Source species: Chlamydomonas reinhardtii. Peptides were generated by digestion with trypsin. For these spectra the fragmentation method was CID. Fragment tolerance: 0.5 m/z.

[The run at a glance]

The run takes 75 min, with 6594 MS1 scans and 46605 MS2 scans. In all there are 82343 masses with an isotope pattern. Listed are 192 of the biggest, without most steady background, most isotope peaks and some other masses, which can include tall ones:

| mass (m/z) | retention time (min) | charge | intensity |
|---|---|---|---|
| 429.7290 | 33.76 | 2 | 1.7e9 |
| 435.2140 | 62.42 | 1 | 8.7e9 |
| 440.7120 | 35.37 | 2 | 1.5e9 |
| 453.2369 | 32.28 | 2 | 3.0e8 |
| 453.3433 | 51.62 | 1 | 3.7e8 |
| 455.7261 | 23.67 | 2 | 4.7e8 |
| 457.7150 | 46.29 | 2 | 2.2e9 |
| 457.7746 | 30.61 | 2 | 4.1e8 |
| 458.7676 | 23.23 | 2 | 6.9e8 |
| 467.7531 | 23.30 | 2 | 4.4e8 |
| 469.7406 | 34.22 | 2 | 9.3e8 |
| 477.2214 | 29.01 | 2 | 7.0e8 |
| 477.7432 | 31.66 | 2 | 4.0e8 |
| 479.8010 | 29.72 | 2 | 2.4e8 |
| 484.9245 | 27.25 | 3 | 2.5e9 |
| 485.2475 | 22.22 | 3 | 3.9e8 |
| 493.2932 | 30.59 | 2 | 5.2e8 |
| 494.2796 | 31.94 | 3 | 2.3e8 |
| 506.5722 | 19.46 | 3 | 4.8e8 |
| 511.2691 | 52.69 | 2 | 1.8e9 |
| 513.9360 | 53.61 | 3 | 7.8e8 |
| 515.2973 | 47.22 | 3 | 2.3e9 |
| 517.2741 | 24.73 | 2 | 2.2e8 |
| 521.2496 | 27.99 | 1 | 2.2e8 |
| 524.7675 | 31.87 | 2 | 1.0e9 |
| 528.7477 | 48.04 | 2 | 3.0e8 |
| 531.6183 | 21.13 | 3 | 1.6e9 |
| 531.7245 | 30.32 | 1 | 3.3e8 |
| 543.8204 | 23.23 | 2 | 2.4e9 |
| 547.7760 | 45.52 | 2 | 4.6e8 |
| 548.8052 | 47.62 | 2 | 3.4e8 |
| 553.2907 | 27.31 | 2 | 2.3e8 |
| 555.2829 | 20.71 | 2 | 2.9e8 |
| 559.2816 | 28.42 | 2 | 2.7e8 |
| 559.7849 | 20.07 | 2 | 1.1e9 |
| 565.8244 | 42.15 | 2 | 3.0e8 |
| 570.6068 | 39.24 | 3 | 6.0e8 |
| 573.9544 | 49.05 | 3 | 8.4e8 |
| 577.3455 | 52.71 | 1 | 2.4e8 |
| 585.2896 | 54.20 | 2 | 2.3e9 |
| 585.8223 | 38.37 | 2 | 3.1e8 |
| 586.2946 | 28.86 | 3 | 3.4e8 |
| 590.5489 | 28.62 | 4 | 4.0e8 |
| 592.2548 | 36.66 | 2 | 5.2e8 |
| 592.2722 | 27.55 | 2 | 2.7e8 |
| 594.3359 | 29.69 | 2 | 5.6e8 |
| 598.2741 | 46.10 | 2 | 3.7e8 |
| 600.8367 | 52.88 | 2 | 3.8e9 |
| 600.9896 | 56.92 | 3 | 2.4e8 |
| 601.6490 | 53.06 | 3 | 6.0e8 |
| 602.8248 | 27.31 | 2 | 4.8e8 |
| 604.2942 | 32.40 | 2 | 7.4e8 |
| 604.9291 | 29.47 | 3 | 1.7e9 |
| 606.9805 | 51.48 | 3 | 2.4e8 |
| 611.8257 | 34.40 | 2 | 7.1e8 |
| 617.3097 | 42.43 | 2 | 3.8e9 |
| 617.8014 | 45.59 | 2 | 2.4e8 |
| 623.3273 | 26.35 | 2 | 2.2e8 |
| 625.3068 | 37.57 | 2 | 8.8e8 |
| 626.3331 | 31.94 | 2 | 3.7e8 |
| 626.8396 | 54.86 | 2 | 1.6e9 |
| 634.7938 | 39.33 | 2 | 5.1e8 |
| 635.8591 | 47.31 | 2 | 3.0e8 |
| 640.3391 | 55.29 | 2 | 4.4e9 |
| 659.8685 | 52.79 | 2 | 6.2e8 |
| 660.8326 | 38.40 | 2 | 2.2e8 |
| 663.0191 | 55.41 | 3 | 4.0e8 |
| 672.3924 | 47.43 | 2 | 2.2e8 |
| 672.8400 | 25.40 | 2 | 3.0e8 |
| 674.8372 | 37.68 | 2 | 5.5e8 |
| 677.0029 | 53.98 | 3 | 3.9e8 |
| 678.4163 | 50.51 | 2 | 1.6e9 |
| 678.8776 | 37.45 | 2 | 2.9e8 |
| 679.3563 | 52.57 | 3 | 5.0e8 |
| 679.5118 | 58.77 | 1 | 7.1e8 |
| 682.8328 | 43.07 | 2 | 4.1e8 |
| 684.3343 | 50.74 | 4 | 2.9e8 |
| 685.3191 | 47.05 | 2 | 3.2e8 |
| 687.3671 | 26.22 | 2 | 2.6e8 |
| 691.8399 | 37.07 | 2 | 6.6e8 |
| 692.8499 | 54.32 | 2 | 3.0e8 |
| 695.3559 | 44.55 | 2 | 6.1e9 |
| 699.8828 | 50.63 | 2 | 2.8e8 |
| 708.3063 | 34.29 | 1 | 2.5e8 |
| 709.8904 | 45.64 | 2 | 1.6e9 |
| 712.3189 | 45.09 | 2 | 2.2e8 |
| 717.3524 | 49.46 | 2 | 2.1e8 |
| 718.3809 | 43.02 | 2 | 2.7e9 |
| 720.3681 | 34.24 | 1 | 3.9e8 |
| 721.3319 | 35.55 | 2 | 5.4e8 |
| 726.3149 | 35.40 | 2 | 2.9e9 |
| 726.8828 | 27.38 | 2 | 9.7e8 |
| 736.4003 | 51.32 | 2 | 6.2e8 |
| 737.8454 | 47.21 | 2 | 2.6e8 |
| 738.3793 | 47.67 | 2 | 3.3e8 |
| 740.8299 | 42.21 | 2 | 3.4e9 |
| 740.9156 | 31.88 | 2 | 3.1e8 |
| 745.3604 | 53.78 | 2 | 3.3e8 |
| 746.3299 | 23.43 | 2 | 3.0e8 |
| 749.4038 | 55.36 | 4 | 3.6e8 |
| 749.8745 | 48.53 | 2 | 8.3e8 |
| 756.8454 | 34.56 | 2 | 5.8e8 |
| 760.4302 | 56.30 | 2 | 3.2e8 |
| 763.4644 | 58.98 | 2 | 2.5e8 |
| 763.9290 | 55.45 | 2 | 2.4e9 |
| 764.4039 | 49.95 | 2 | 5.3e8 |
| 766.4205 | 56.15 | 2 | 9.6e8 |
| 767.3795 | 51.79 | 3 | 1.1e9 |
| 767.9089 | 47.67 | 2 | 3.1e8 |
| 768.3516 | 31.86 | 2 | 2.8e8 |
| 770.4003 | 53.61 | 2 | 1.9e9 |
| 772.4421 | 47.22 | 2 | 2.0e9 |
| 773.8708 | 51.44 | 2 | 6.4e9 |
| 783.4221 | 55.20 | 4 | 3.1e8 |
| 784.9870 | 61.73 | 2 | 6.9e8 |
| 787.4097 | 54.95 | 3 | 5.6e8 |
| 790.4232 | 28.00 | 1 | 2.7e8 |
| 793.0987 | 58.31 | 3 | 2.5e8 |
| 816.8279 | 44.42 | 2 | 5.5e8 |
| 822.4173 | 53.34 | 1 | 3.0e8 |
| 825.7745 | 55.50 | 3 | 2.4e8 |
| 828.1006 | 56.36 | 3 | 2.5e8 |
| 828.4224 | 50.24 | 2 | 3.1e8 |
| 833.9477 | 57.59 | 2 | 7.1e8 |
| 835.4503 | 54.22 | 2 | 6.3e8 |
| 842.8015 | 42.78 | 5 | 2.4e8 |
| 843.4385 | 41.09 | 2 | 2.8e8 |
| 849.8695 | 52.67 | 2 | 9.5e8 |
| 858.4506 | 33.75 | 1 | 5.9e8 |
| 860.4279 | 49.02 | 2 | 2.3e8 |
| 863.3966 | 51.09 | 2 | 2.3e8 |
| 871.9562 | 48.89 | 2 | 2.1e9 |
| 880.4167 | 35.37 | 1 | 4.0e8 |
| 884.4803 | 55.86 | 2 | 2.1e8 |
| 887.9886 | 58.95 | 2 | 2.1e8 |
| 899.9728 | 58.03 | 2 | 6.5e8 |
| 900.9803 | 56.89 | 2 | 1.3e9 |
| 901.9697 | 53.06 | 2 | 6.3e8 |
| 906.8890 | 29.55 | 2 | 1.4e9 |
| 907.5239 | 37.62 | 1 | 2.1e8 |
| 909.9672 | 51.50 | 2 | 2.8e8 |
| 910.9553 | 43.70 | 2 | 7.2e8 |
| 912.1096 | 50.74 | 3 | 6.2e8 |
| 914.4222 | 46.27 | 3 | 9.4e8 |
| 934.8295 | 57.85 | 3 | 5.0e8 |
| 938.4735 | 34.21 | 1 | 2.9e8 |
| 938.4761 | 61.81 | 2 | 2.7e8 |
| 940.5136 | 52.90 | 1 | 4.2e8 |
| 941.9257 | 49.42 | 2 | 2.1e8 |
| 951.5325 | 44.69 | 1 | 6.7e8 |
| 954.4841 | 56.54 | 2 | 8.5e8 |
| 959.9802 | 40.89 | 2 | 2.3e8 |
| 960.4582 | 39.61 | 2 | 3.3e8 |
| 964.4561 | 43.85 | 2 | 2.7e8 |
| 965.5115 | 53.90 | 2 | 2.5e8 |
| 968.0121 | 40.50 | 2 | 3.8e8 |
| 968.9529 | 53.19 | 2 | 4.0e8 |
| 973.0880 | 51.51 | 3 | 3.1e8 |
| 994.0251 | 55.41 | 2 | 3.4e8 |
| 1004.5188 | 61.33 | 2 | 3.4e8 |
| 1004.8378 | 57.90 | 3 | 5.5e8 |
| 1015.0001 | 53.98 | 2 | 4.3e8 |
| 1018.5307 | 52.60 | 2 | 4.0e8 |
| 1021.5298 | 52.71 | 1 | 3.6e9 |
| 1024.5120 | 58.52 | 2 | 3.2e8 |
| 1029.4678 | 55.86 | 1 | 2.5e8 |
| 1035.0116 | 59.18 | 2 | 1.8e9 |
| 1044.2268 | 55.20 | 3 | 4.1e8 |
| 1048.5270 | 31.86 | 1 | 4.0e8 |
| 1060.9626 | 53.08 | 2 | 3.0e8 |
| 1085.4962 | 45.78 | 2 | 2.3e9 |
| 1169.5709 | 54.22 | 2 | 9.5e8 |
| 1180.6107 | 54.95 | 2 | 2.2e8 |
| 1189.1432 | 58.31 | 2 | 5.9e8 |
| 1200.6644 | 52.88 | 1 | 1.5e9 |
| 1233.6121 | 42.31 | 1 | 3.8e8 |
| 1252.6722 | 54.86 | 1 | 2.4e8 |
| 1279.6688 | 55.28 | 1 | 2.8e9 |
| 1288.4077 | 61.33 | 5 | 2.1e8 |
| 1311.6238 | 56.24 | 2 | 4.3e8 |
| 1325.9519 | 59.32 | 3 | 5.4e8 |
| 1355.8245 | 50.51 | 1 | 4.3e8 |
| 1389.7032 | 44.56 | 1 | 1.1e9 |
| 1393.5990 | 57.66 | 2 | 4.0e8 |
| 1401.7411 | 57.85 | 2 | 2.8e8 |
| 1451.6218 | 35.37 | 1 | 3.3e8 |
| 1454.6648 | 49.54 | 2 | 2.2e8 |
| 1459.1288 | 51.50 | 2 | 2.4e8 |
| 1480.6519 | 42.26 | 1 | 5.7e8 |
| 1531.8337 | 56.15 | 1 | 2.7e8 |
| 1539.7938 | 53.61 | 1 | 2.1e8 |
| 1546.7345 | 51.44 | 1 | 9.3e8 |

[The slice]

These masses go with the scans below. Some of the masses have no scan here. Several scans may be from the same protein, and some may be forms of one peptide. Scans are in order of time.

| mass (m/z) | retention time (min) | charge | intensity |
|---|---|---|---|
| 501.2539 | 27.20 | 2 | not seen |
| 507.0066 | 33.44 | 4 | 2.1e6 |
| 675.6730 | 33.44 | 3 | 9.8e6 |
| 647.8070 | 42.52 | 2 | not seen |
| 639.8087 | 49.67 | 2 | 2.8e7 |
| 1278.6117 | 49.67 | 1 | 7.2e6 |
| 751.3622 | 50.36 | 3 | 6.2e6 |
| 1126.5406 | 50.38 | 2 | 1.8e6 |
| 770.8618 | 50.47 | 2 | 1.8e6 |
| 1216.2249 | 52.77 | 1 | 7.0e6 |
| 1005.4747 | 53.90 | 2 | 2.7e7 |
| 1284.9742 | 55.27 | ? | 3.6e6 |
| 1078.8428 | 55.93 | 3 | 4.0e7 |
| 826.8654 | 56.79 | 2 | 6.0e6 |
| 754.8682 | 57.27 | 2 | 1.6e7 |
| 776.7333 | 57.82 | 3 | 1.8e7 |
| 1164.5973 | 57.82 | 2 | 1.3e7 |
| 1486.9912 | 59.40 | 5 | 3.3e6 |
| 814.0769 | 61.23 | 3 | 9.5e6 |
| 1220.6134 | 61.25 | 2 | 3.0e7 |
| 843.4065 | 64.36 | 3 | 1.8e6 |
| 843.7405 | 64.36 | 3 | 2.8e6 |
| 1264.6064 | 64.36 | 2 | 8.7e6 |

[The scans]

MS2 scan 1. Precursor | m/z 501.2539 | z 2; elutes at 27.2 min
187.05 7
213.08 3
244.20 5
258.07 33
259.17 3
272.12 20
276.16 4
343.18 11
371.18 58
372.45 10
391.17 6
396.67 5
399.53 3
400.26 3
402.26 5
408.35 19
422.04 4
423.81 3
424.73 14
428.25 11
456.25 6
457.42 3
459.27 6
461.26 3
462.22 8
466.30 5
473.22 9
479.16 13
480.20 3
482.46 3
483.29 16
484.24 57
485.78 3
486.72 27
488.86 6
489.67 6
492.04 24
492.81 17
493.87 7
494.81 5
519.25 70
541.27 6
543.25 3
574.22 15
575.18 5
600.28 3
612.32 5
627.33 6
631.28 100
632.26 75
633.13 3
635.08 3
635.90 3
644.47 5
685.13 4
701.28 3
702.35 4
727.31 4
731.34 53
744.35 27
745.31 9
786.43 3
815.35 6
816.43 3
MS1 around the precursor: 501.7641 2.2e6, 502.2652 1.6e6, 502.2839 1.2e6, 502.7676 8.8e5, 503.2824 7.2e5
Assigned peaks: 187.05 -> b(2) | 258.07 -> b(3) | 343.18 -> a(4) | 371.18 -> b(4) | 402.26 -> y(4) | 408.35 -> y(9)++ | 428.25 -> b(5) | 459.27 -> y(5) | 492.04 -> precursor-H2O++ | 543.25 -> b(6) | 574.22 -> y(6) | 575.18 -> y(6) M+1 | 600.28 -> b(7) | 631.28 -> y(7) | 727.31 -> y(8)-NH3 | 744.35 -> y(8) | 745.31 -> y(8) M+1 | 815.35 -> y(9) | 816.43 -> y(9) M+1
Best match: DAALGN(deam)GGLGR [very high, 99%]
Protein: Alpha-1,4 glucan phosphorylase (CHLRE_12g552200v5, A8IYK1)

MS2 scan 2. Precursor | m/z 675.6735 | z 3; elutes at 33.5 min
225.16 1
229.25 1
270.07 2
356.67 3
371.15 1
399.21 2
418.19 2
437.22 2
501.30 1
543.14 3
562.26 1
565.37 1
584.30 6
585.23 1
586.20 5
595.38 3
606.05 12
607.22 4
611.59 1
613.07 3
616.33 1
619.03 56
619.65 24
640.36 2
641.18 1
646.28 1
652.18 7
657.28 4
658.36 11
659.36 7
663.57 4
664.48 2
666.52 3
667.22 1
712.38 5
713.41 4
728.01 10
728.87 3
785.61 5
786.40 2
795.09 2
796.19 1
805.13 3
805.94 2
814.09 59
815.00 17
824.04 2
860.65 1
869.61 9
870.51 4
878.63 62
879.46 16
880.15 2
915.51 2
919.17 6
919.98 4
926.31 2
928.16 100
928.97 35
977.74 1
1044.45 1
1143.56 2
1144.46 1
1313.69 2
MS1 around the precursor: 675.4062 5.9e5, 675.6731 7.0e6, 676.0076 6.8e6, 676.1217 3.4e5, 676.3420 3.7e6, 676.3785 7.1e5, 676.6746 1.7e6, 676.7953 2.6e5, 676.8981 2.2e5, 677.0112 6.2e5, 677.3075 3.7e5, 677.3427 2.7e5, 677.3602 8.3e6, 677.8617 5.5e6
Assigned peaks: 356.67 -> y(5)++ | 399.21 -> b(4) | 584.30 -> y(4) | 585.23 -> y(4) M+1 | 586.20 -> y(14)+++ | 606.05 -> y(9)++ | 619.03 -> y(15)+++ | 652.18 -> y(16)+++ | 657.28 -> b(12)++ | 663.57 -> y(10)++ | 712.38 -> y(5) | 728.01 -> y(11)++ | 785.61 -> y(12)++ | 814.09 -> y(13)++ | 869.61 -> y(14)-H2O++ | 878.63 -> y(14)++ | 928.16 -> y(15)++
Best match: AVVEGDEDRINDKFYVR [very high, 99%]
Protein: Alpha-1,4 glucan phosphorylase (CHLRE_12g552200v5, A8IYK1)

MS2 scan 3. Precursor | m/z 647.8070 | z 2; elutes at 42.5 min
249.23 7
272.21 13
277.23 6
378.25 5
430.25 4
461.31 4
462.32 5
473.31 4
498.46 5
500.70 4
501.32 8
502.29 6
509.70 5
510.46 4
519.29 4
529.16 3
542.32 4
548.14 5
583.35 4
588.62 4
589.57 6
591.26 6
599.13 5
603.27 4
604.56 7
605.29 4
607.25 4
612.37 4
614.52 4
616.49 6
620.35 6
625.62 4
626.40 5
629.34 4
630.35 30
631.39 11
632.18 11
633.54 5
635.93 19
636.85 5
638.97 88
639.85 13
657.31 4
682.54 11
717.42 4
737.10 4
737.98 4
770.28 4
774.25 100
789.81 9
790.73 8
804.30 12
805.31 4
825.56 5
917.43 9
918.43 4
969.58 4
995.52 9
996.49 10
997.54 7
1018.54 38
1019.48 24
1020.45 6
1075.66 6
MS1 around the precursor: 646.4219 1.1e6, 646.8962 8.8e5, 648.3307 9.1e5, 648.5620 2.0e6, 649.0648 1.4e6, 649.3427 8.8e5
Assigned peaks: 249.23 -> a(2) | 277.23 -> b(2) | 378.25 -> b(3) | 473.31 -> b(4)-H2O | 542.32 -> y(4) | 620.35 -> b(5)-H2O | 638.97 -> precursor-H2O++ | 657.31 -> y(5) | 804.30 -> y(6) | 805.31 -> y(6) M+1 | 917.43 -> y(7) | 918.43 -> y(7) M+1 | 1018.54 -> y(8) | 1019.48 -> y(8) M+1
Best match: LYTLM(ox)DTYMK [high, 95%]
Protein: Alpha-1,4 glucan phosphorylase (CHLRE_12g552200v5, A8IYK1)

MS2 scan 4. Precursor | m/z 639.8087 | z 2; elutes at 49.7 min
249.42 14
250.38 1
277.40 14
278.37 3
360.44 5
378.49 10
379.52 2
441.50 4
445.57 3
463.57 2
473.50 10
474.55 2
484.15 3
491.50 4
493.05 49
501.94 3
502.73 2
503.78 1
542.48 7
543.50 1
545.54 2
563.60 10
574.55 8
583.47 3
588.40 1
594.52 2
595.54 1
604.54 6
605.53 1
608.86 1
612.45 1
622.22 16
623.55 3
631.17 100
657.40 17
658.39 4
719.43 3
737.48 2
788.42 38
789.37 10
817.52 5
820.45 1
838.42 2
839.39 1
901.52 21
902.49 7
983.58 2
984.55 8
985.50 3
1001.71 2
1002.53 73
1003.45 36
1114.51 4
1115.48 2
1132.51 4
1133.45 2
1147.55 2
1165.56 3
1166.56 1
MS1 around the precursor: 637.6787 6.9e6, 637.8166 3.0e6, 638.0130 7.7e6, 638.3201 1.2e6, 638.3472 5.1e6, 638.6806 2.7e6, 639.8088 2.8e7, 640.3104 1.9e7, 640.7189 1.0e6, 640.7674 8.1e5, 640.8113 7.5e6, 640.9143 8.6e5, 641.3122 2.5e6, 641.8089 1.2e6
Against scan 3, this peptide measures about 16.00 Da lighter. Shared peaks include that scan's b(2), b(3), y(4) and y(5). Shifted by that mass: that scan's y(6) to 788.42, y(7) to 901.52, y(8) to 1002.53.
Assigned peaks: 249.42 -> a(2) | 277.40 -> b(2) | 360.44 -> b(3)-H2O | 378.49 -> b(3) | 379.52 -> b(3) M+1 | 441.50 -> y(3) | 463.57 -> a(4) | 473.50 -> b(4)-H2O | 474.55 -> b(4)-H2O M+1 | 491.50 -> b(4) | 493.05 -> y(8)-H2O++ | 501.94 -> y(8)++ | 542.48 -> y(4) | 543.50 -> y(4) M+1 | 583.47 -> y(9)++ | 604.54 -> b(5)-H2O | 605.53 -> b(5)-H2O M+1 | 622.22 -> b(5) | 631.17 -> precursor-H2O++ | 657.40 -> y(5) | 658.39 -> y(5) M+1 | 719.43 -> b(6)-H2O | 737.48 -> b(6) | 788.42 -> y(6) | 789.37 -> y(6) M+1 | 838.42 -> b(7) | 839.39 -> b(7) M+1 | 901.52 -> y(7) | 902.49 -> y(7) M+1 | 1001.71 -> b(8) | 1002.53 -> y(8) | 1003.45 -> y(8) M+1 | 1114.51 -> b(9)-H2O | 1115.48 -> b(9)-H2O M+1 | 1132.51 -> b(9) | 1133.45 -> b(9) M+1 | 1165.56 -> y(9) | 1166.56 -> y(9) M+1
Best match: LYTLMDTYMK [very high, 99%]
Protein: Alpha-1,4 glucan phosphorylase (CHLRE_12g552200v5, A8IYK1)

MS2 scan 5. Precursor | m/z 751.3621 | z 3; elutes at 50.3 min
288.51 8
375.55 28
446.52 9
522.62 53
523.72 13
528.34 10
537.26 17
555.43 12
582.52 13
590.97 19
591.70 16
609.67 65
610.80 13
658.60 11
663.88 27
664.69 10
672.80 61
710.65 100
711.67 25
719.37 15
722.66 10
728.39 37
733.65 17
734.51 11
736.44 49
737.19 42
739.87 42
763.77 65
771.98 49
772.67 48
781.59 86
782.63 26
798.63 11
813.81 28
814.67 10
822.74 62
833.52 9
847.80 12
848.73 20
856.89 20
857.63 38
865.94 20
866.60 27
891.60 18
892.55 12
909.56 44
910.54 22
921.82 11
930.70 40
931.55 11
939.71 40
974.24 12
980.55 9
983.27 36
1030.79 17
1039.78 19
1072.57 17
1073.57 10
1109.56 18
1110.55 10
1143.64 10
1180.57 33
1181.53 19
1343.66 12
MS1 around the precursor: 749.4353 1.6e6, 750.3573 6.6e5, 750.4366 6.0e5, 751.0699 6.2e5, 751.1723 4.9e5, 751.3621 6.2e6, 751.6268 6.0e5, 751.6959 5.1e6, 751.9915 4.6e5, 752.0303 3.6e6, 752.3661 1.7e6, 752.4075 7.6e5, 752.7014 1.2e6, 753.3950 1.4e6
Assigned peaks: 288.51 -> y(2) | 375.55 -> y(3) | 522.62 -> y(4) | 523.72 -> y(4) M+1 | 537.26 -> y(9)++ | 555.43 -> b(9)++ | 590.97 -> b(10)++ | 609.67 -> y(5) | 610.80 -> y(5) M+1 | 672.80 -> b(11)++ | 710.65 -> y(6) | 711.67 -> y(6) M+1 | 736.44 -> b(12)++ | 771.98 -> b(13)++ | 781.59 -> y(7) | 782.63 -> y(7) M+1 | 813.81 -> b(14)-H2O++ | 822.74 -> b(14)++ | 833.52 -> b(7) | 909.56 -> y(8) | 910.54 -> y(8) M+1 | 930.70 -> b(16)-H2O++ | 939.71 -> b(16)++ | 974.24 -> b(17)-H2O++ | 980.55 -> b(8) | 983.27 -> b(17)++ | 1030.79 -> b(18)-H2O++ | 1039.78 -> b(18)++ | 1109.56 -> b(9) | 1110.55 -> b(9) M+1 | 1143.64 -> y(10) | 1180.57 -> b(10) | 1181.53 -> b(10) M+1 | 1343.66 -> b(11)
Best match: SRVNFDNFEAYQATSFSLR [very high, 99%]
Protein: Alpha-1,4 glucan phosphorylase (CHLRE_12g552200v5, A8IYK1)

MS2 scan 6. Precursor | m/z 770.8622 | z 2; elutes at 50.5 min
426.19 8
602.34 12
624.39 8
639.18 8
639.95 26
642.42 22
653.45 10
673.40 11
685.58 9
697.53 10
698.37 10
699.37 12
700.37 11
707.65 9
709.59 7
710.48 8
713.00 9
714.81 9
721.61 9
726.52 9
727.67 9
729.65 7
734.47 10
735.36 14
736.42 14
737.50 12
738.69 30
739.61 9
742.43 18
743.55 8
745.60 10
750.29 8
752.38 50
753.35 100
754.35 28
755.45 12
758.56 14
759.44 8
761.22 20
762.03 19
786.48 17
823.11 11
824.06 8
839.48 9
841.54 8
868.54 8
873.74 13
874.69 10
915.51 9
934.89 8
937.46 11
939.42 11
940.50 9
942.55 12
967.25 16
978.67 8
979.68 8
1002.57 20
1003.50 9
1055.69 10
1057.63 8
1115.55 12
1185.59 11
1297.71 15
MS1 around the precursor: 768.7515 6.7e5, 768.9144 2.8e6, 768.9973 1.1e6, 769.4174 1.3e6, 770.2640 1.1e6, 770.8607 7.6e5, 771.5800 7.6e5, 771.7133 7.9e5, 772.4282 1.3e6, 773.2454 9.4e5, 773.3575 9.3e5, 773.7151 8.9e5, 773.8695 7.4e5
Assigned peaks: 426.19 -> b(3) | 639.18 -> y(5) | 639.95 -> y(10)++ | 721.61 -> y(11)++ | 750.29 -> y(6)-H2O | 915.51 -> y(7) | 1002.57 -> y(8) | 1003.50 -> y(8) M+1 | 1115.55 -> y(9)
Best match: VYYLSM(ox)EFLM(ox)GR [high, 90%]
Protein: Alpha-1,4 glucan phosphorylase (CHLRE_12g552200v5, A8IYK1)

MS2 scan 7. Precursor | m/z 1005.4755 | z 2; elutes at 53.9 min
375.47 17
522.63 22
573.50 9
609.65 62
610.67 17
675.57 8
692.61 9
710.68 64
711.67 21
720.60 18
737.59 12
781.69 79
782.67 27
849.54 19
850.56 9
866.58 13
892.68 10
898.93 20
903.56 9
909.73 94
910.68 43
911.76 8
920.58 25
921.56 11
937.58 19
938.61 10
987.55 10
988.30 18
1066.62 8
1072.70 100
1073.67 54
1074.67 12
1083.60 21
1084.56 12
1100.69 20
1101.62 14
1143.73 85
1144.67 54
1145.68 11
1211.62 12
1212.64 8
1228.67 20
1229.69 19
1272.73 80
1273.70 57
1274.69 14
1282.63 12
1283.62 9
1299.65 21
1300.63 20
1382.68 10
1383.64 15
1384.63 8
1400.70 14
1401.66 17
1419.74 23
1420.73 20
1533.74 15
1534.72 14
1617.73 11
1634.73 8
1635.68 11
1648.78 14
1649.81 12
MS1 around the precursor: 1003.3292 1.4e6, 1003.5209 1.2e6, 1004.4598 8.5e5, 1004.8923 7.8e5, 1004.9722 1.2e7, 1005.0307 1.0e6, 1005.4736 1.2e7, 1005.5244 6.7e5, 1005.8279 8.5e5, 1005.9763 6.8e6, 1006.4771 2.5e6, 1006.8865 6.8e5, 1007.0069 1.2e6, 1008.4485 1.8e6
Assigned peaks: 375.47 -> y(3) | 522.63 -> y(4) | 573.50 -> b(5)-NH3 | 609.65 -> y(5) | 610.67 -> y(5) M+1 | 692.61 -> y(6)-H2O | 710.68 -> y(6) or y(12)++ | 720.60 -> b(6)-NH3 | 737.59 -> b(6) | 781.69 -> y(7) | 782.67 -> y(7) M+1 | 849.54 -> b(7)-NH3 | 850.56 -> b(7)-NH3 M+1 | 866.58 -> b(7) | 892.68 -> y(8)-NH3 | 909.73 -> y(8) | 910.68 -> y(8) M+1 | 920.58 -> b(8)-NH3 | 921.56 -> b(8)-NH3 M+1 | 937.58 -> b(8) | 938.61 -> b(8) M+1 | 1072.70 -> y(9) | 1073.67 -> y(9) M+1 | 1083.60 -> b(9)-NH3 | 1084.56 -> b(9)-NH3 M+1 | 1100.69 -> b(9) | 1101.62 -> b(9) M+1 | 1143.73 -> y(10) | 1144.67 -> y(10) M+1 | 1211.62 -> b(10)-NH3 | 1212.64 -> b(10)-NH3 M+1 | 1228.67 -> b(10) | 1229.69 -> b(10) M+1 | 1272.73 -> y(11) | 1273.70 -> y(11) M+1 | 1282.63 -> b(11)-NH3 | 1283.62 -> b(11)-NH3 M+1 | 1299.65 -> b(11) | 1300.63 -> b(11) M+1 | 1382.68 -> b(12)-H2O | 1383.64 -> b(12)-NH3 | 1384.63 -> b(12)-NH3 M+1 | 1400.70 -> b(12) | 1419.74 -> y(12) | 1420.73 -> y(12) M+1 | 1533.74 -> y(13) | 1534.72 -> y(13) M+1 | 1617.73 -> b(14)-NH3 | 1634.73 -> b(14) | 1648.78 -> y(14) | 1649.81 -> y(14) M+1
Best match: VNFDNFEAYQATSFSLR as its M+1 isotope [high, 90%]; else VNFDN(deam)FEAYQATSFSLR [very low, 5%]
Protein: Alpha-1,4 glucan phosphorylase (CHLRE_12g552200v5, A8IYK1)

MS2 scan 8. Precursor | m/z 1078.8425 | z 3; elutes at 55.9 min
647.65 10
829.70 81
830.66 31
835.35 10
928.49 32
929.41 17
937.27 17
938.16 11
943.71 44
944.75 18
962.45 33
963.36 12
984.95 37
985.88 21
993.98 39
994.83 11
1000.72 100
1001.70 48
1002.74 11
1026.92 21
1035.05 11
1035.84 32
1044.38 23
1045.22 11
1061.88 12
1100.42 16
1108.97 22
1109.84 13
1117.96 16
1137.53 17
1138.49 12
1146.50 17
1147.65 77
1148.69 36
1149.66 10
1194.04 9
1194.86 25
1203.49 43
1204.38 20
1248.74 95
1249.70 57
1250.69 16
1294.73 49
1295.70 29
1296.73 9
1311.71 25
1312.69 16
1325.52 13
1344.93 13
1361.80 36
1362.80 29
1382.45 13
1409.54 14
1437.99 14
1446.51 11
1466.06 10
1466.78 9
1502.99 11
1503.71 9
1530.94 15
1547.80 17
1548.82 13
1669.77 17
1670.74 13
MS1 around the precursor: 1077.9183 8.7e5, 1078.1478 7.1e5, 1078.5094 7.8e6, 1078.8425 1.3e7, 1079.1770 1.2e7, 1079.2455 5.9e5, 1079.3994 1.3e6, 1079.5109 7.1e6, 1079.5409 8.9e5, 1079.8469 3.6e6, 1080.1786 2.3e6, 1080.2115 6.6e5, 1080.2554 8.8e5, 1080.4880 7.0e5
Assigned peaks: 829.70 -> y(6) | 830.66 -> y(6) M+1 | 943.71 -> y(7) | 944.75 -> y(7) M+1 | 962.45 -> y(15)++ | 993.98 -> b(16)++ | 1000.72 -> y(8) | 1001.70 -> y(8) M+1 | 1035.84 -> b(17)-H2O++ | 1147.65 -> y(9) | 1148.69 -> y(9) M+1 | 1194.86 -> b(20)-H2O++ | 1203.49 -> b(20)++ | 1248.74 -> y(10) | 1249.70 -> y(10) M+1 | 1294.73 -> b(11)-H2O | 1295.70 -> b(11)-H2O M+1 | 1325.52 -> y(21)++ | 1361.80 -> y(11) | 1362.80 -> y(11) M+1 | 1437.99 -> y(23)-H2O++ | 1530.94 -> b(25)++ or y(12)-NH3 | 1547.80 -> y(12) | 1548.82 -> y(12) M+1
Best match: QTIQN(deam)GFQHEQPDYWLTFGNPWEIER [moderate, 70%]; else QTIQNGFQHEQ(deam)PDYWLTFGNPWEIER [very low, 5%]; else QTIQNGFQ(deam)HEQPDYWLTFGNPWEIER [very low, 5%]
Protein: Alpha-1,4 glucan phosphorylase (CHLRE_12g552200v5, A8IYK1)

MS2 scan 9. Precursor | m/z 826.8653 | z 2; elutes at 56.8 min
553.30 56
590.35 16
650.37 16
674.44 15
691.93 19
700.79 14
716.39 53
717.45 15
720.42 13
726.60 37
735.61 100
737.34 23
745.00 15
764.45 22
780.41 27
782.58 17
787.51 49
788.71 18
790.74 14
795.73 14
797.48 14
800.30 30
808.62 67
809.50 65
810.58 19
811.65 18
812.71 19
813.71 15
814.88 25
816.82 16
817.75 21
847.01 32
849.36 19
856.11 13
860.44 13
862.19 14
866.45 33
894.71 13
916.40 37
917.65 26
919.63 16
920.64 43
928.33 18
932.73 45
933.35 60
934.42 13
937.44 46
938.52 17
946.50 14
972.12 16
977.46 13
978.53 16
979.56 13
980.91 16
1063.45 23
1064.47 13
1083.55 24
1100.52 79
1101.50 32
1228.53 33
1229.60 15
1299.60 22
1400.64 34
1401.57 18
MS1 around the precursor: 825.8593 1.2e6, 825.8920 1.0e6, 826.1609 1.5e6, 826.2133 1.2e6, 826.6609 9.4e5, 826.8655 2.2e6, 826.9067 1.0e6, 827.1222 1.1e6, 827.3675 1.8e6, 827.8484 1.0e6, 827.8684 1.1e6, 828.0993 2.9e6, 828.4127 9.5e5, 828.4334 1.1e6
Assigned peaks: 553.30 -> y(5) | 590.35 -> b(5) | 716.39 -> y(6) | 717.45 -> y(6) M+1 | 720.42 -> b(6)-NH3 | 737.34 -> b(6) | 787.51 -> y(7) | 817.75 -> precursor-H2O++ | 849.36 -> b(7)-NH3 | 866.45 -> b(7) | 916.40 -> y(8) | 937.44 -> b(8) | 938.52 -> b(8) M+1 | 1063.45 -> y(9) | 1064.47 -> y(9) M+1 | 1083.55 -> b(9)-NH3 | 1100.52 -> b(9) | 1101.50 -> b(9) M+1 | 1228.53 -> b(10) | 1229.60 -> b(10) M+1 | 1299.60 -> b(11) | 1400.64 -> b(12) | 1401.57 -> b(12) M+1
Best match: VNFDNFEAYQATSF [very high, 99%]
Protein: Alpha-1,4 glucan phosphorylase (CHLRE_12g552200v5, A8IYK1)

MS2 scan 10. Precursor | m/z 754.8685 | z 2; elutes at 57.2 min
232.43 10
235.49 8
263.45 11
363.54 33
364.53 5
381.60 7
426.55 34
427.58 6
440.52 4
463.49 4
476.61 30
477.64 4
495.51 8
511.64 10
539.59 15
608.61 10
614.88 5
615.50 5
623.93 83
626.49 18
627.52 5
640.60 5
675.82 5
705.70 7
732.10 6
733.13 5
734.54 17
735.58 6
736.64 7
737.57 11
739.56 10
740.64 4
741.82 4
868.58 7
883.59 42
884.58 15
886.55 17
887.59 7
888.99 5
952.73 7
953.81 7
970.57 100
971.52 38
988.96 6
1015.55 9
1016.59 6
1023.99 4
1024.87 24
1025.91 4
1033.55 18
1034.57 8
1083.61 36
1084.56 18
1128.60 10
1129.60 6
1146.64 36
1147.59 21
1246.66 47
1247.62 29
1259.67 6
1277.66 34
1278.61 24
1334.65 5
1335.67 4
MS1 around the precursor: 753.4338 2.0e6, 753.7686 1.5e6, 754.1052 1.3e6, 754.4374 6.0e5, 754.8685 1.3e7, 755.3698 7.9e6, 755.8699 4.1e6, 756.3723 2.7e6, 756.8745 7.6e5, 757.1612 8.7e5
Relative to scan 6, this peptide measures about 31.99 Da lighter. Shared peaks include scan 6's b(3). Moved by the same mass, divided by the ion's charge: scan 6's y(7) to 883.59, y(8) to 970.57, y(9) to 1083.61, y(10)++ to 623.93, y(11)++ to 705.70.
Assigned peaks: 232.43 -> y(2) | 235.49 -> a(2) | 263.45 -> b(2) | 363.54 -> y(3) | 364.53 -> y(3) M+1 | 426.55 -> b(3) | 427.58 -> b(3) M+1 | 476.61 -> y(4) | 477.64 -> y(4) M+1 | 511.64 -> a(4) | 539.59 -> b(4) | 608.61 -> b(5)-H2O | 623.93 -> y(10)++ | 626.49 -> b(5) | 627.52 -> b(5) M+1 | 705.70 -> y(11)++ | 734.54 -> y(6)-H2O | 739.56 -> b(6)-H2O | 740.64 -> b(6)-H2O M+1 | 868.58 -> b(7)-H2O | 883.59 -> y(7) | 884.58 -> y(7) M+1 | 886.55 -> b(7) | 887.59 -> b(7) M+1 | 952.73 -> y(8)-H2O | 970.57 -> y(8) | 971.52 -> y(8) M+1 | 1015.55 -> b(8)-H2O | 1016.59 -> b(8)-H2O M+1 | 1033.55 -> b(8) | 1034.57 -> b(8) M+1 | 1083.61 -> y(9) | 1084.56 -> y(9) M+1 | 1128.60 -> b(9)-H2O | 1129.60 -> b(9)-H2O M+1 | 1146.64 -> b(9) | 1147.59 -> b(9) M+1 | 1246.66 -> y(10) | 1247.62 -> y(10) M+1 | 1259.67 -> b(10)-H2O | 1277.66 -> b(10) | 1278.61 -> b(10) M+1 | 1334.65 -> b(11) | 1335.67 -> b(11) M+1
Best match: VYYLSMEFLMGR [very high, 99%]
Protein: Alpha-1,4 glucan phosphorylase (CHLRE_12g552200v5, A8IYK1)

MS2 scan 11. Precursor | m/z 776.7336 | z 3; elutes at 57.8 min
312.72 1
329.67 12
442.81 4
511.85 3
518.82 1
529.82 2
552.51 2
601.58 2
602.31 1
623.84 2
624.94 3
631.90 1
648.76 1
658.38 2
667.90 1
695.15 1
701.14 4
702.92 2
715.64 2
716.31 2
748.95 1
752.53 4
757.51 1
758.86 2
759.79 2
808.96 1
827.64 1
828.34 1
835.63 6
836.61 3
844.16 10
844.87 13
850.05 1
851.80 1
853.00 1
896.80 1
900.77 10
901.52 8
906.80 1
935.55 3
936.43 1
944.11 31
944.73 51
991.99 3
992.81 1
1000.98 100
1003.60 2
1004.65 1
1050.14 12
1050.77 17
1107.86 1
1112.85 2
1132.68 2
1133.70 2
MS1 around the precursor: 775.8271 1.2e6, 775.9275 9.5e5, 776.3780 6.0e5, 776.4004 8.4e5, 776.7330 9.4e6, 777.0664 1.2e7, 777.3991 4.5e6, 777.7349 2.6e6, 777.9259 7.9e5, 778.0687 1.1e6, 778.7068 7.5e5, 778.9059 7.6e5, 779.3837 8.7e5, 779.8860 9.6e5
Assigned peaks: 844.16 -> y(14)++ | 844.87 -> b(15)-NH3++ or b(15)-H2O++ | 900.77 -> y(15)++ | 944.11 -> y(16)++ | 1000.98 -> y(17)++ | 1050.14 -> y(18)++
Best match: NDVLSIQEDIVNHVEYTLAR [very high, 99%]
Protein: Alpha-1,4 glucan phosphorylase (CHLRE_12g552200v5, A8IYK1)

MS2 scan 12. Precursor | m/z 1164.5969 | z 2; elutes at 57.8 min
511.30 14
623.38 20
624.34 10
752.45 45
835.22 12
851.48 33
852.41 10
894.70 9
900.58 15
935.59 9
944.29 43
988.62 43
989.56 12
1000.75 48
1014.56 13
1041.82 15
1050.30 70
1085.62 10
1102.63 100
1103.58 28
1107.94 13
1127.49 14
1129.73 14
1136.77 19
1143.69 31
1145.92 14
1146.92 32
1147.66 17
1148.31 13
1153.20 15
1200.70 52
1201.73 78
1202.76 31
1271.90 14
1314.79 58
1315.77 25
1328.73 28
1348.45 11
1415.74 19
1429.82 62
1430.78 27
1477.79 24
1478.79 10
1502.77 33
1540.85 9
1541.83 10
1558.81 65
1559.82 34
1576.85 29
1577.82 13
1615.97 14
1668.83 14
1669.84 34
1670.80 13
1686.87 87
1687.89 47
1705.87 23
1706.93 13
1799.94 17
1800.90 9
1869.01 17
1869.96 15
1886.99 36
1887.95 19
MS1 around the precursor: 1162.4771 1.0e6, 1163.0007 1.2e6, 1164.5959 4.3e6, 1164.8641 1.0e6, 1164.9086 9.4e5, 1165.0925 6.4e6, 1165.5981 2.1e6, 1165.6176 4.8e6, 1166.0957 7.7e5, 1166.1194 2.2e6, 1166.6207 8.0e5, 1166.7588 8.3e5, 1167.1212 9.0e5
The same neutral mass as scan 11, in a different charge state and at about the same time. The peaks in common include scan 11's y(15)++, y(16)++, y(17)++ and y(18)++.
Assigned peaks: 511.30 -> b(5)-H2O | 623.38 -> y(5) | 752.45 -> y(6) | 851.48 -> y(7) | 852.41 -> y(7) M+1 | 900.58 -> y(15)++ | 944.29 -> y(16)++ | 988.62 -> y(8) | 989.56 -> y(8) M+1 | 1000.75 -> y(17)++ | 1014.56 -> b(9) | 1050.30 -> y(18)++ | 1085.62 -> y(9)-NH3 | 1102.63 -> y(9) | 1103.58 -> y(9) M+1 | 1107.94 -> y(19)++ | 1127.49 -> b(10) | 1201.73 -> y(10) | 1202.76 -> y(10) M+1 | 1314.79 -> y(11) | 1315.77 -> y(11) M+1 | 1429.82 -> y(12) | 1430.78 -> y(12) M+1 | 1477.79 -> b(13) | 1478.79 -> b(13) M+1 | 1540.85 -> y(13)-H2O | 1541.83 -> y(13)-NH3 | 1558.81 -> y(13) | 1559.82 -> y(13) M+1 | 1576.85 -> b(14) | 1577.82 -> b(14) M+1 | 1668.83 -> y(14)-H2O | 1669.84 -> y(14)-NH3 | 1670.80 -> y(14)-NH3 M+1 | 1686.87 -> y(14) | 1687.89 -> y(14) M+1 | 1705.87 -> b(15) | 1706.93 -> b(15) M+1 | 1799.94 -> y(15) | 1800.90 -> y(15) M+1 | 1869.01 -> b(16) or y(16)-H2O | 1886.99 -> y(16) | 1887.95 -> y(16) M+1
Best match: NDVLSIQEDIVNHVEYTLAR [very high, 99%]
Protein: Alpha-1,4 glucan phosphorylase (CHLRE_12g552200v5, A8IYK1)

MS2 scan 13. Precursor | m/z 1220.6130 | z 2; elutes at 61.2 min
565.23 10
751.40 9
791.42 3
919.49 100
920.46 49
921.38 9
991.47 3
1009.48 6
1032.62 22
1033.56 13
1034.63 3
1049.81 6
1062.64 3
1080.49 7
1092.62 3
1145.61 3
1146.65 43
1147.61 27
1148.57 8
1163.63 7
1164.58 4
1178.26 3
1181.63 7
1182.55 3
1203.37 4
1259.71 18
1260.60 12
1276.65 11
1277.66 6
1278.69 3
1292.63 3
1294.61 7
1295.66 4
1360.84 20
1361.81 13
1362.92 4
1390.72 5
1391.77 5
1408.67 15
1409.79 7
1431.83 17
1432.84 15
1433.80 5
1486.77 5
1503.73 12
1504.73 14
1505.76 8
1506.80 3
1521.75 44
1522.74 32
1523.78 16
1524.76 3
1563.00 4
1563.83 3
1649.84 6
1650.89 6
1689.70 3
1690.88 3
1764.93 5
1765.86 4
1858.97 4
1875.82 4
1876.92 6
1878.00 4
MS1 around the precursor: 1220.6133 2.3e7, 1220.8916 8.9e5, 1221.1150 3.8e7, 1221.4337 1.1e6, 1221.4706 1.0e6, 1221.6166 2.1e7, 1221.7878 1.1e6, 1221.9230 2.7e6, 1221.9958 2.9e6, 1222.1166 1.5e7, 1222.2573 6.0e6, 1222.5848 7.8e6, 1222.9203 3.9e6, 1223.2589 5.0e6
Assigned peaks: 565.23 -> y(5) | 751.40 -> y(6) | 791.42 -> b(7) | 919.49 -> y(8) | 920.46 -> y(8) M+1 | 991.47 -> b(9)-H2O | 1009.48 -> b(9) | 1032.62 -> y(9) | 1033.56 -> y(9) M+1 | 1080.49 -> b(10) | 1146.65 -> y(10) | 1147.61 -> y(10) M+1 | 1163.63 -> b(11)-H2O | 1164.58 -> b(11)-H2O M+1 | 1181.63 -> b(11) | 1182.55 -> b(11) M+1 | 1259.71 -> y(11) | 1260.60 -> y(11) M+1 | 1276.65 -> b(12)-H2O | 1277.66 -> b(12)-H2O M+1 | 1294.61 -> b(12) | 1295.66 -> b(12) M+1 | 1360.84 -> y(12) | 1361.81 -> y(12) M+1 | 1390.72 -> b(13)-H2O | 1391.77 -> b(13)-NH3 | 1408.67 -> b(13) | 1409.79 -> b(13) M+1 | 1431.83 -> y(13) | 1432.84 -> y(13) M+1 | 1503.73 -> b(14)-H2O | 1504.73 -> b(14)-NH3 | 1505.76 -> b(14)-NH3 M+1 | 1521.75 -> b(14) | 1522.74 -> b(14) M+1 | 1649.84 -> y(15) | 1650.89 -> y(15) M+1 | 1689.70 -> b(16) | 1690.88 -> b(16) M+1 | 1764.93 -> y(16) | 1765.86 -> y(16) M+1 | 1858.97 -> b(17)-NH3 | 1875.82 -> b(17)
Best match: LAAC(cam)FLDSMATLNLPAWGYGIR [very high, 99%]
Protein: Alpha-1,4 glucan phosphorylase (CHLRE_12g552200v5, A8IYK1)

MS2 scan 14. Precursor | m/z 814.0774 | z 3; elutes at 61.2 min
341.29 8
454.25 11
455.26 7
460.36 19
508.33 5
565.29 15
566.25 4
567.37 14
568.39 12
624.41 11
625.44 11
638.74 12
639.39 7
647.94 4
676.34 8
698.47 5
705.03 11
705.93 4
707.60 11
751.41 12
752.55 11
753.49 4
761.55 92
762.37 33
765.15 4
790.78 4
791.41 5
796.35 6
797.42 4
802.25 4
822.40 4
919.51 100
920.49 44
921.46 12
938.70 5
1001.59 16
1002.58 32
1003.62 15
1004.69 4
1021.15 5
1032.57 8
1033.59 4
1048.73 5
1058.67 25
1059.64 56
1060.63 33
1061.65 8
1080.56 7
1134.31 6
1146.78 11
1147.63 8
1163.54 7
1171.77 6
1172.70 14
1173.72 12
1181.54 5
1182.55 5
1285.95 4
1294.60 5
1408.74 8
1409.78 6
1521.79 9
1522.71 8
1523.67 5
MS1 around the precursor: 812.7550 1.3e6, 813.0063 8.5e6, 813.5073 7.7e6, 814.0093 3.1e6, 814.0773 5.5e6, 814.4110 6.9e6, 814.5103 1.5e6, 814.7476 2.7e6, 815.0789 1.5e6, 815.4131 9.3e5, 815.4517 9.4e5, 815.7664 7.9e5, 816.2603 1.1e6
The same neutral mass as scan 13, at another charge and at about the same time. The peaks in common include scan 13's b(12), b(13), b(14), y(5), y(6), y(8), y(9) and y(10).
Assigned peaks: 460.36 -> y(8)++ | 508.33 -> y(4) | 565.29 -> y(5) | 566.25 -> y(5) M+1 | 638.74 -> b(12)-H2O++ | 647.94 -> b(12)++ | 676.34 -> b(6) | 705.03 -> b(13)++ | 707.60 -> y(13)-H2O++ | 751.41 -> y(6) | 761.55 -> b(14)++ | 791.41 -> b(7) | 822.40 -> y(7) | 919.51 -> y(8) | 920.49 -> y(8) M+1 | 938.70 -> b(17)++ | 1032.57 -> y(9) | 1033.59 -> y(9) M+1 | 1048.73 -> b(19)++ | 1080.56 -> b(10) | 1146.78 -> y(10) | 1147.63 -> y(10) M+1 | 1163.54 -> b(11)-H2O | 1181.54 -> b(11) | 1294.60 -> b(12) | 1408.74 -> b(13) | 1409.78 -> b(13) M+1 | 1521.79 -> b(14) | 1522.71 -> b(14) M+1
Best match: LAAC(cam)FLDSMATLNLPAWGYGIR [very high, 99%]
Protein: Alpha-1,4 glucan phosphorylase (CHLRE_12g552200v5, A8IYK1)

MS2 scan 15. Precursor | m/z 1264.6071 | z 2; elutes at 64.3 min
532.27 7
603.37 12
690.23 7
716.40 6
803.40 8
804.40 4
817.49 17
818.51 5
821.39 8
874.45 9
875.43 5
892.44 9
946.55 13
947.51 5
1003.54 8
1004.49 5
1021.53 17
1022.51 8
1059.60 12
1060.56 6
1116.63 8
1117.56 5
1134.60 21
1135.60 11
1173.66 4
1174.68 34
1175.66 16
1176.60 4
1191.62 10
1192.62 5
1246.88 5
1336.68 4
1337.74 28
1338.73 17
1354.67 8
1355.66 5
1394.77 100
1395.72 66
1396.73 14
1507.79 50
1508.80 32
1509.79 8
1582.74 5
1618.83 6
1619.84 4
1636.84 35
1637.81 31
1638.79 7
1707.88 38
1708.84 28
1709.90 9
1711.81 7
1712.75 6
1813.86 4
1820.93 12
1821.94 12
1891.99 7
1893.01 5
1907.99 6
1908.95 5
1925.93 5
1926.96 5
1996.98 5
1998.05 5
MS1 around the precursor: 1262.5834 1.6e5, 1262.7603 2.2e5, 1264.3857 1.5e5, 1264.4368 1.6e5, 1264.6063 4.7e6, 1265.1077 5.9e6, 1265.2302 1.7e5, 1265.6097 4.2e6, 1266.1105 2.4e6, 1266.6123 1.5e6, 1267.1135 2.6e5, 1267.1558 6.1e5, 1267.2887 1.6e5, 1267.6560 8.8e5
Assigned peaks: 532.27 -> y(4) | 603.37 -> y(5) | 690.23 -> b(6)-H2O | 716.40 -> y(6) | 803.40 -> b(7)-H2O | 817.49 -> y(7) | 818.51 -> y(7) M+1 | 821.39 -> b(7) | 874.45 -> b(8)-H2O | 892.44 -> b(8) | 946.55 -> y(8) | 947.51 -> y(8) M+1 | 1003.54 -> b(9)-H2O | 1021.53 -> b(9) | 1022.51 -> b(9) M+1 | 1059.60 -> y(9) | 1060.56 -> y(9) M+1 | 1116.63 -> b(10)-H2O | 1134.60 -> b(10) | 1135.60 -> b(10) M+1 | 1173.66 -> b(11)-H2O | 1174.68 -> y(10) | 1175.66 -> y(10) M+1 | 1191.62 -> b(11) | 1192.62 -> b(11) M+1 | 1336.68 -> b(12)-H2O | 1337.74 -> y(11) | 1338.73 -> y(11) M+1 | 1354.67 -> b(12) | 1355.66 -> b(12) M+1 | 1394.77 -> y(12) | 1395.72 -> y(12) M+1 | 1507.79 -> y(13) | 1508.80 -> y(13) M+1 | 1582.74 -> b(14) | 1618.83 -> y(14)-H2O | 1636.84 -> y(14) | 1637.81 -> y(14) M+1 | 1707.88 -> y(15) | 1708.84 -> y(15) M+1 | 1711.81 -> b(15) | 1712.75 -> b(15) M+1 | 1820.93 -> y(16) | 1821.94 -> y(16) M+1 | 1891.99 -> y(17) | 1893.01 -> y(17) M+1 | 1907.99 -> b(17)-H2O | 1925.93 -> b(17) | 1926.96 -> b(17) M+1 | 1996.98 -> b(18) | 1998.05 -> b(18) M+1
Best match: ESYQEALAELGYDLETLADLER [very high, 99%]
Protein: Alpha-1,4 glucan phosphorylase (CHLRE_12g552200v5, A8IYK1)

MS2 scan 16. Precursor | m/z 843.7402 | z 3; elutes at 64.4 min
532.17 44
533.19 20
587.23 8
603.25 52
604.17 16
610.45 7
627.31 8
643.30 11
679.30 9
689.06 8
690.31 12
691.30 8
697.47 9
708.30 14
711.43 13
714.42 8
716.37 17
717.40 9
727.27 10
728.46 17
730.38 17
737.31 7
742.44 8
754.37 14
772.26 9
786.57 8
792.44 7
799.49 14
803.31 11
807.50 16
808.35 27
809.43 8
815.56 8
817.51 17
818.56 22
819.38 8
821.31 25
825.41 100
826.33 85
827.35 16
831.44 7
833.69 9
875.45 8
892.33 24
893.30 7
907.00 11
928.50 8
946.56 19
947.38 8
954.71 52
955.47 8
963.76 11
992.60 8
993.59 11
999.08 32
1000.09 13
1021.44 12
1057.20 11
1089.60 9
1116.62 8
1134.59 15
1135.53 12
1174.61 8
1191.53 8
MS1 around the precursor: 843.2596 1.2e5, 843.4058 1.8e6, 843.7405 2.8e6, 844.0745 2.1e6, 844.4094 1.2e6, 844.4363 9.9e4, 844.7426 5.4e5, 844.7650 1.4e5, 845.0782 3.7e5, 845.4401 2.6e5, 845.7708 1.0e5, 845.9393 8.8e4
Assigned peaks: 532.17 -> y(4) | 533.19 -> y(4) M+1 | 587.23 -> b(11)-H2O++ | 603.25 -> y(5) | 604.17 -> y(5) M+1 | 689.06 -> y(12)-H2O++ | 690.31 -> b(6)-H2O | 708.30 -> b(6) | 716.37 -> y(6) | 717.40 -> y(6) M+1 | 754.37 -> y(13)++ | 803.31 -> b(7)-H2O | 817.51 -> y(7) | 821.31 -> b(7) | 892.33 -> b(8) | 893.30 -> b(8) M+1 | 907.00 -> b(16)++ | 928.50 -> y(8)-H2O | 946.56 -> y(8) or y(17)++ | 954.71 -> b(17)-H2O++ | 963.76 -> b(17)++ | 999.08 -> b(18)++ | 1021.44 -> b(9) | 1134.59 -> b(10) | 1135.53 -> b(10) M+1 | 1174.61 -> y(10) | 1191.53 -> b(11)
Best match: ESYQEALAELGYDLETLADLER as its M+1 isotope [very high, 99%]
Protein: Alpha-1,4 glucan phosphorylase (CHLRE_12g552200v5, A8IYK1)

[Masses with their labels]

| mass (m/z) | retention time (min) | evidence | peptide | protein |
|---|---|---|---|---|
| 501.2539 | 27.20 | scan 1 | DAALGN(deam)GGLGR | Alpha-1,4 glucan phosphorylase (A8IYK1) |
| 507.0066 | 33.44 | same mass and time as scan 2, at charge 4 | AVVEGDEDRINDKFYVR | Alpha-1,4 glucan phosphorylase (A8IYK1) |
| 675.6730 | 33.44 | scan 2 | AVVEGDEDRINDKFYVR | Alpha-1,4 glucan phosphorylase (A8IYK1) |
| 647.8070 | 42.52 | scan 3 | LYTLM(ox)DTYMK | Alpha-1,4 glucan phosphorylase (A8IYK1) |
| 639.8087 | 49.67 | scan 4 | LYTLMDTYMK | Alpha-1,4 glucan phosphorylase (A8IYK1) |
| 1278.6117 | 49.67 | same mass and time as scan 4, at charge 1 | LYTLMDTYMK | Alpha-1,4 glucan phosphorylase (A8IYK1) |
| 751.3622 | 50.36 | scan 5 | SRVNFDNFEAYQATSFSLR | Alpha-1,4 glucan phosphorylase (A8IYK1) |
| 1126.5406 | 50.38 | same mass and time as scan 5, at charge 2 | SRVNFDNFEAYQATSFSLR | Alpha-1,4 glucan phosphorylase (A8IYK1) |
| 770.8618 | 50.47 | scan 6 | VYYLSM(ox)EFLM(ox)GR | Alpha-1,4 glucan phosphorylase (A8IYK1) |
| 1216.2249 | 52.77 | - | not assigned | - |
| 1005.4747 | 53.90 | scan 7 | VNFDNFEAYQATSFSLR as its M+1 isotope | Alpha-1,4 glucan phosphorylase (A8IYK1) |
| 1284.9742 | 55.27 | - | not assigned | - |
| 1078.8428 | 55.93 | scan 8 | QTIQN(deam)GFQHEQPDYWLTFGNPWEIER (uncertain) | Alpha-1,4 glucan phosphorylase (A8IYK1) |
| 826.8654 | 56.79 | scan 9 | VNFDNFEAYQATSF | Alpha-1,4 glucan phosphorylase (A8IYK1) |
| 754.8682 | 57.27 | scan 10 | VYYLSMEFLMGR | Alpha-1,4 glucan phosphorylase (A8IYK1) |
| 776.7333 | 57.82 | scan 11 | NDVLSIQEDIVNHVEYTLAR | Alpha-1,4 glucan phosphorylase (A8IYK1) |
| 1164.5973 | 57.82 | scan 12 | NDVLSIQEDIVNHVEYTLAR | Alpha-1,4 glucan phosphorylase (A8IYK1) |
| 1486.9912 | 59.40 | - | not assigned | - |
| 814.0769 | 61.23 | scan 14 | LAAC(cam)FLDSMATLNLPAWGYGIR | Alpha-1,4 glucan phosphorylase (A8IYK1) |
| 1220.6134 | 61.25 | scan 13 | LAAC(cam)FLDSMATLNLPAWGYGIR | Alpha-1,4 glucan phosphorylase (A8IYK1) |
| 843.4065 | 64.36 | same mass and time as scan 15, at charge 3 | ESYQEALAELGYDLETLADLER | Alpha-1,4 glucan phosphorylase (A8IYK1) |
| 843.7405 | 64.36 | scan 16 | ESYQEALAELGYDLETLADLER as its M+1 isotope | Alpha-1,4 glucan phosphorylase (A8IYK1) |
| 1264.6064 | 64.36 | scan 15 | ESYQEALAELGYDLETLADLER | Alpha-1,4 glucan phosphorylase (A8IYK1) |

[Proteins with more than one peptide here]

- Scans 1, 2, 3, 4, 5, 6, 7, 8, 9, 10, 11, 12, 13, 14, 15 and 16: 11 peptides of Alpha-1,4 glucan phosphorylase (CHLRE_12g552200v5, A8IYK1). These scans cover residues 111-127, 178-226, 248-259, 272-326 and 334-359 of its 1010 residues.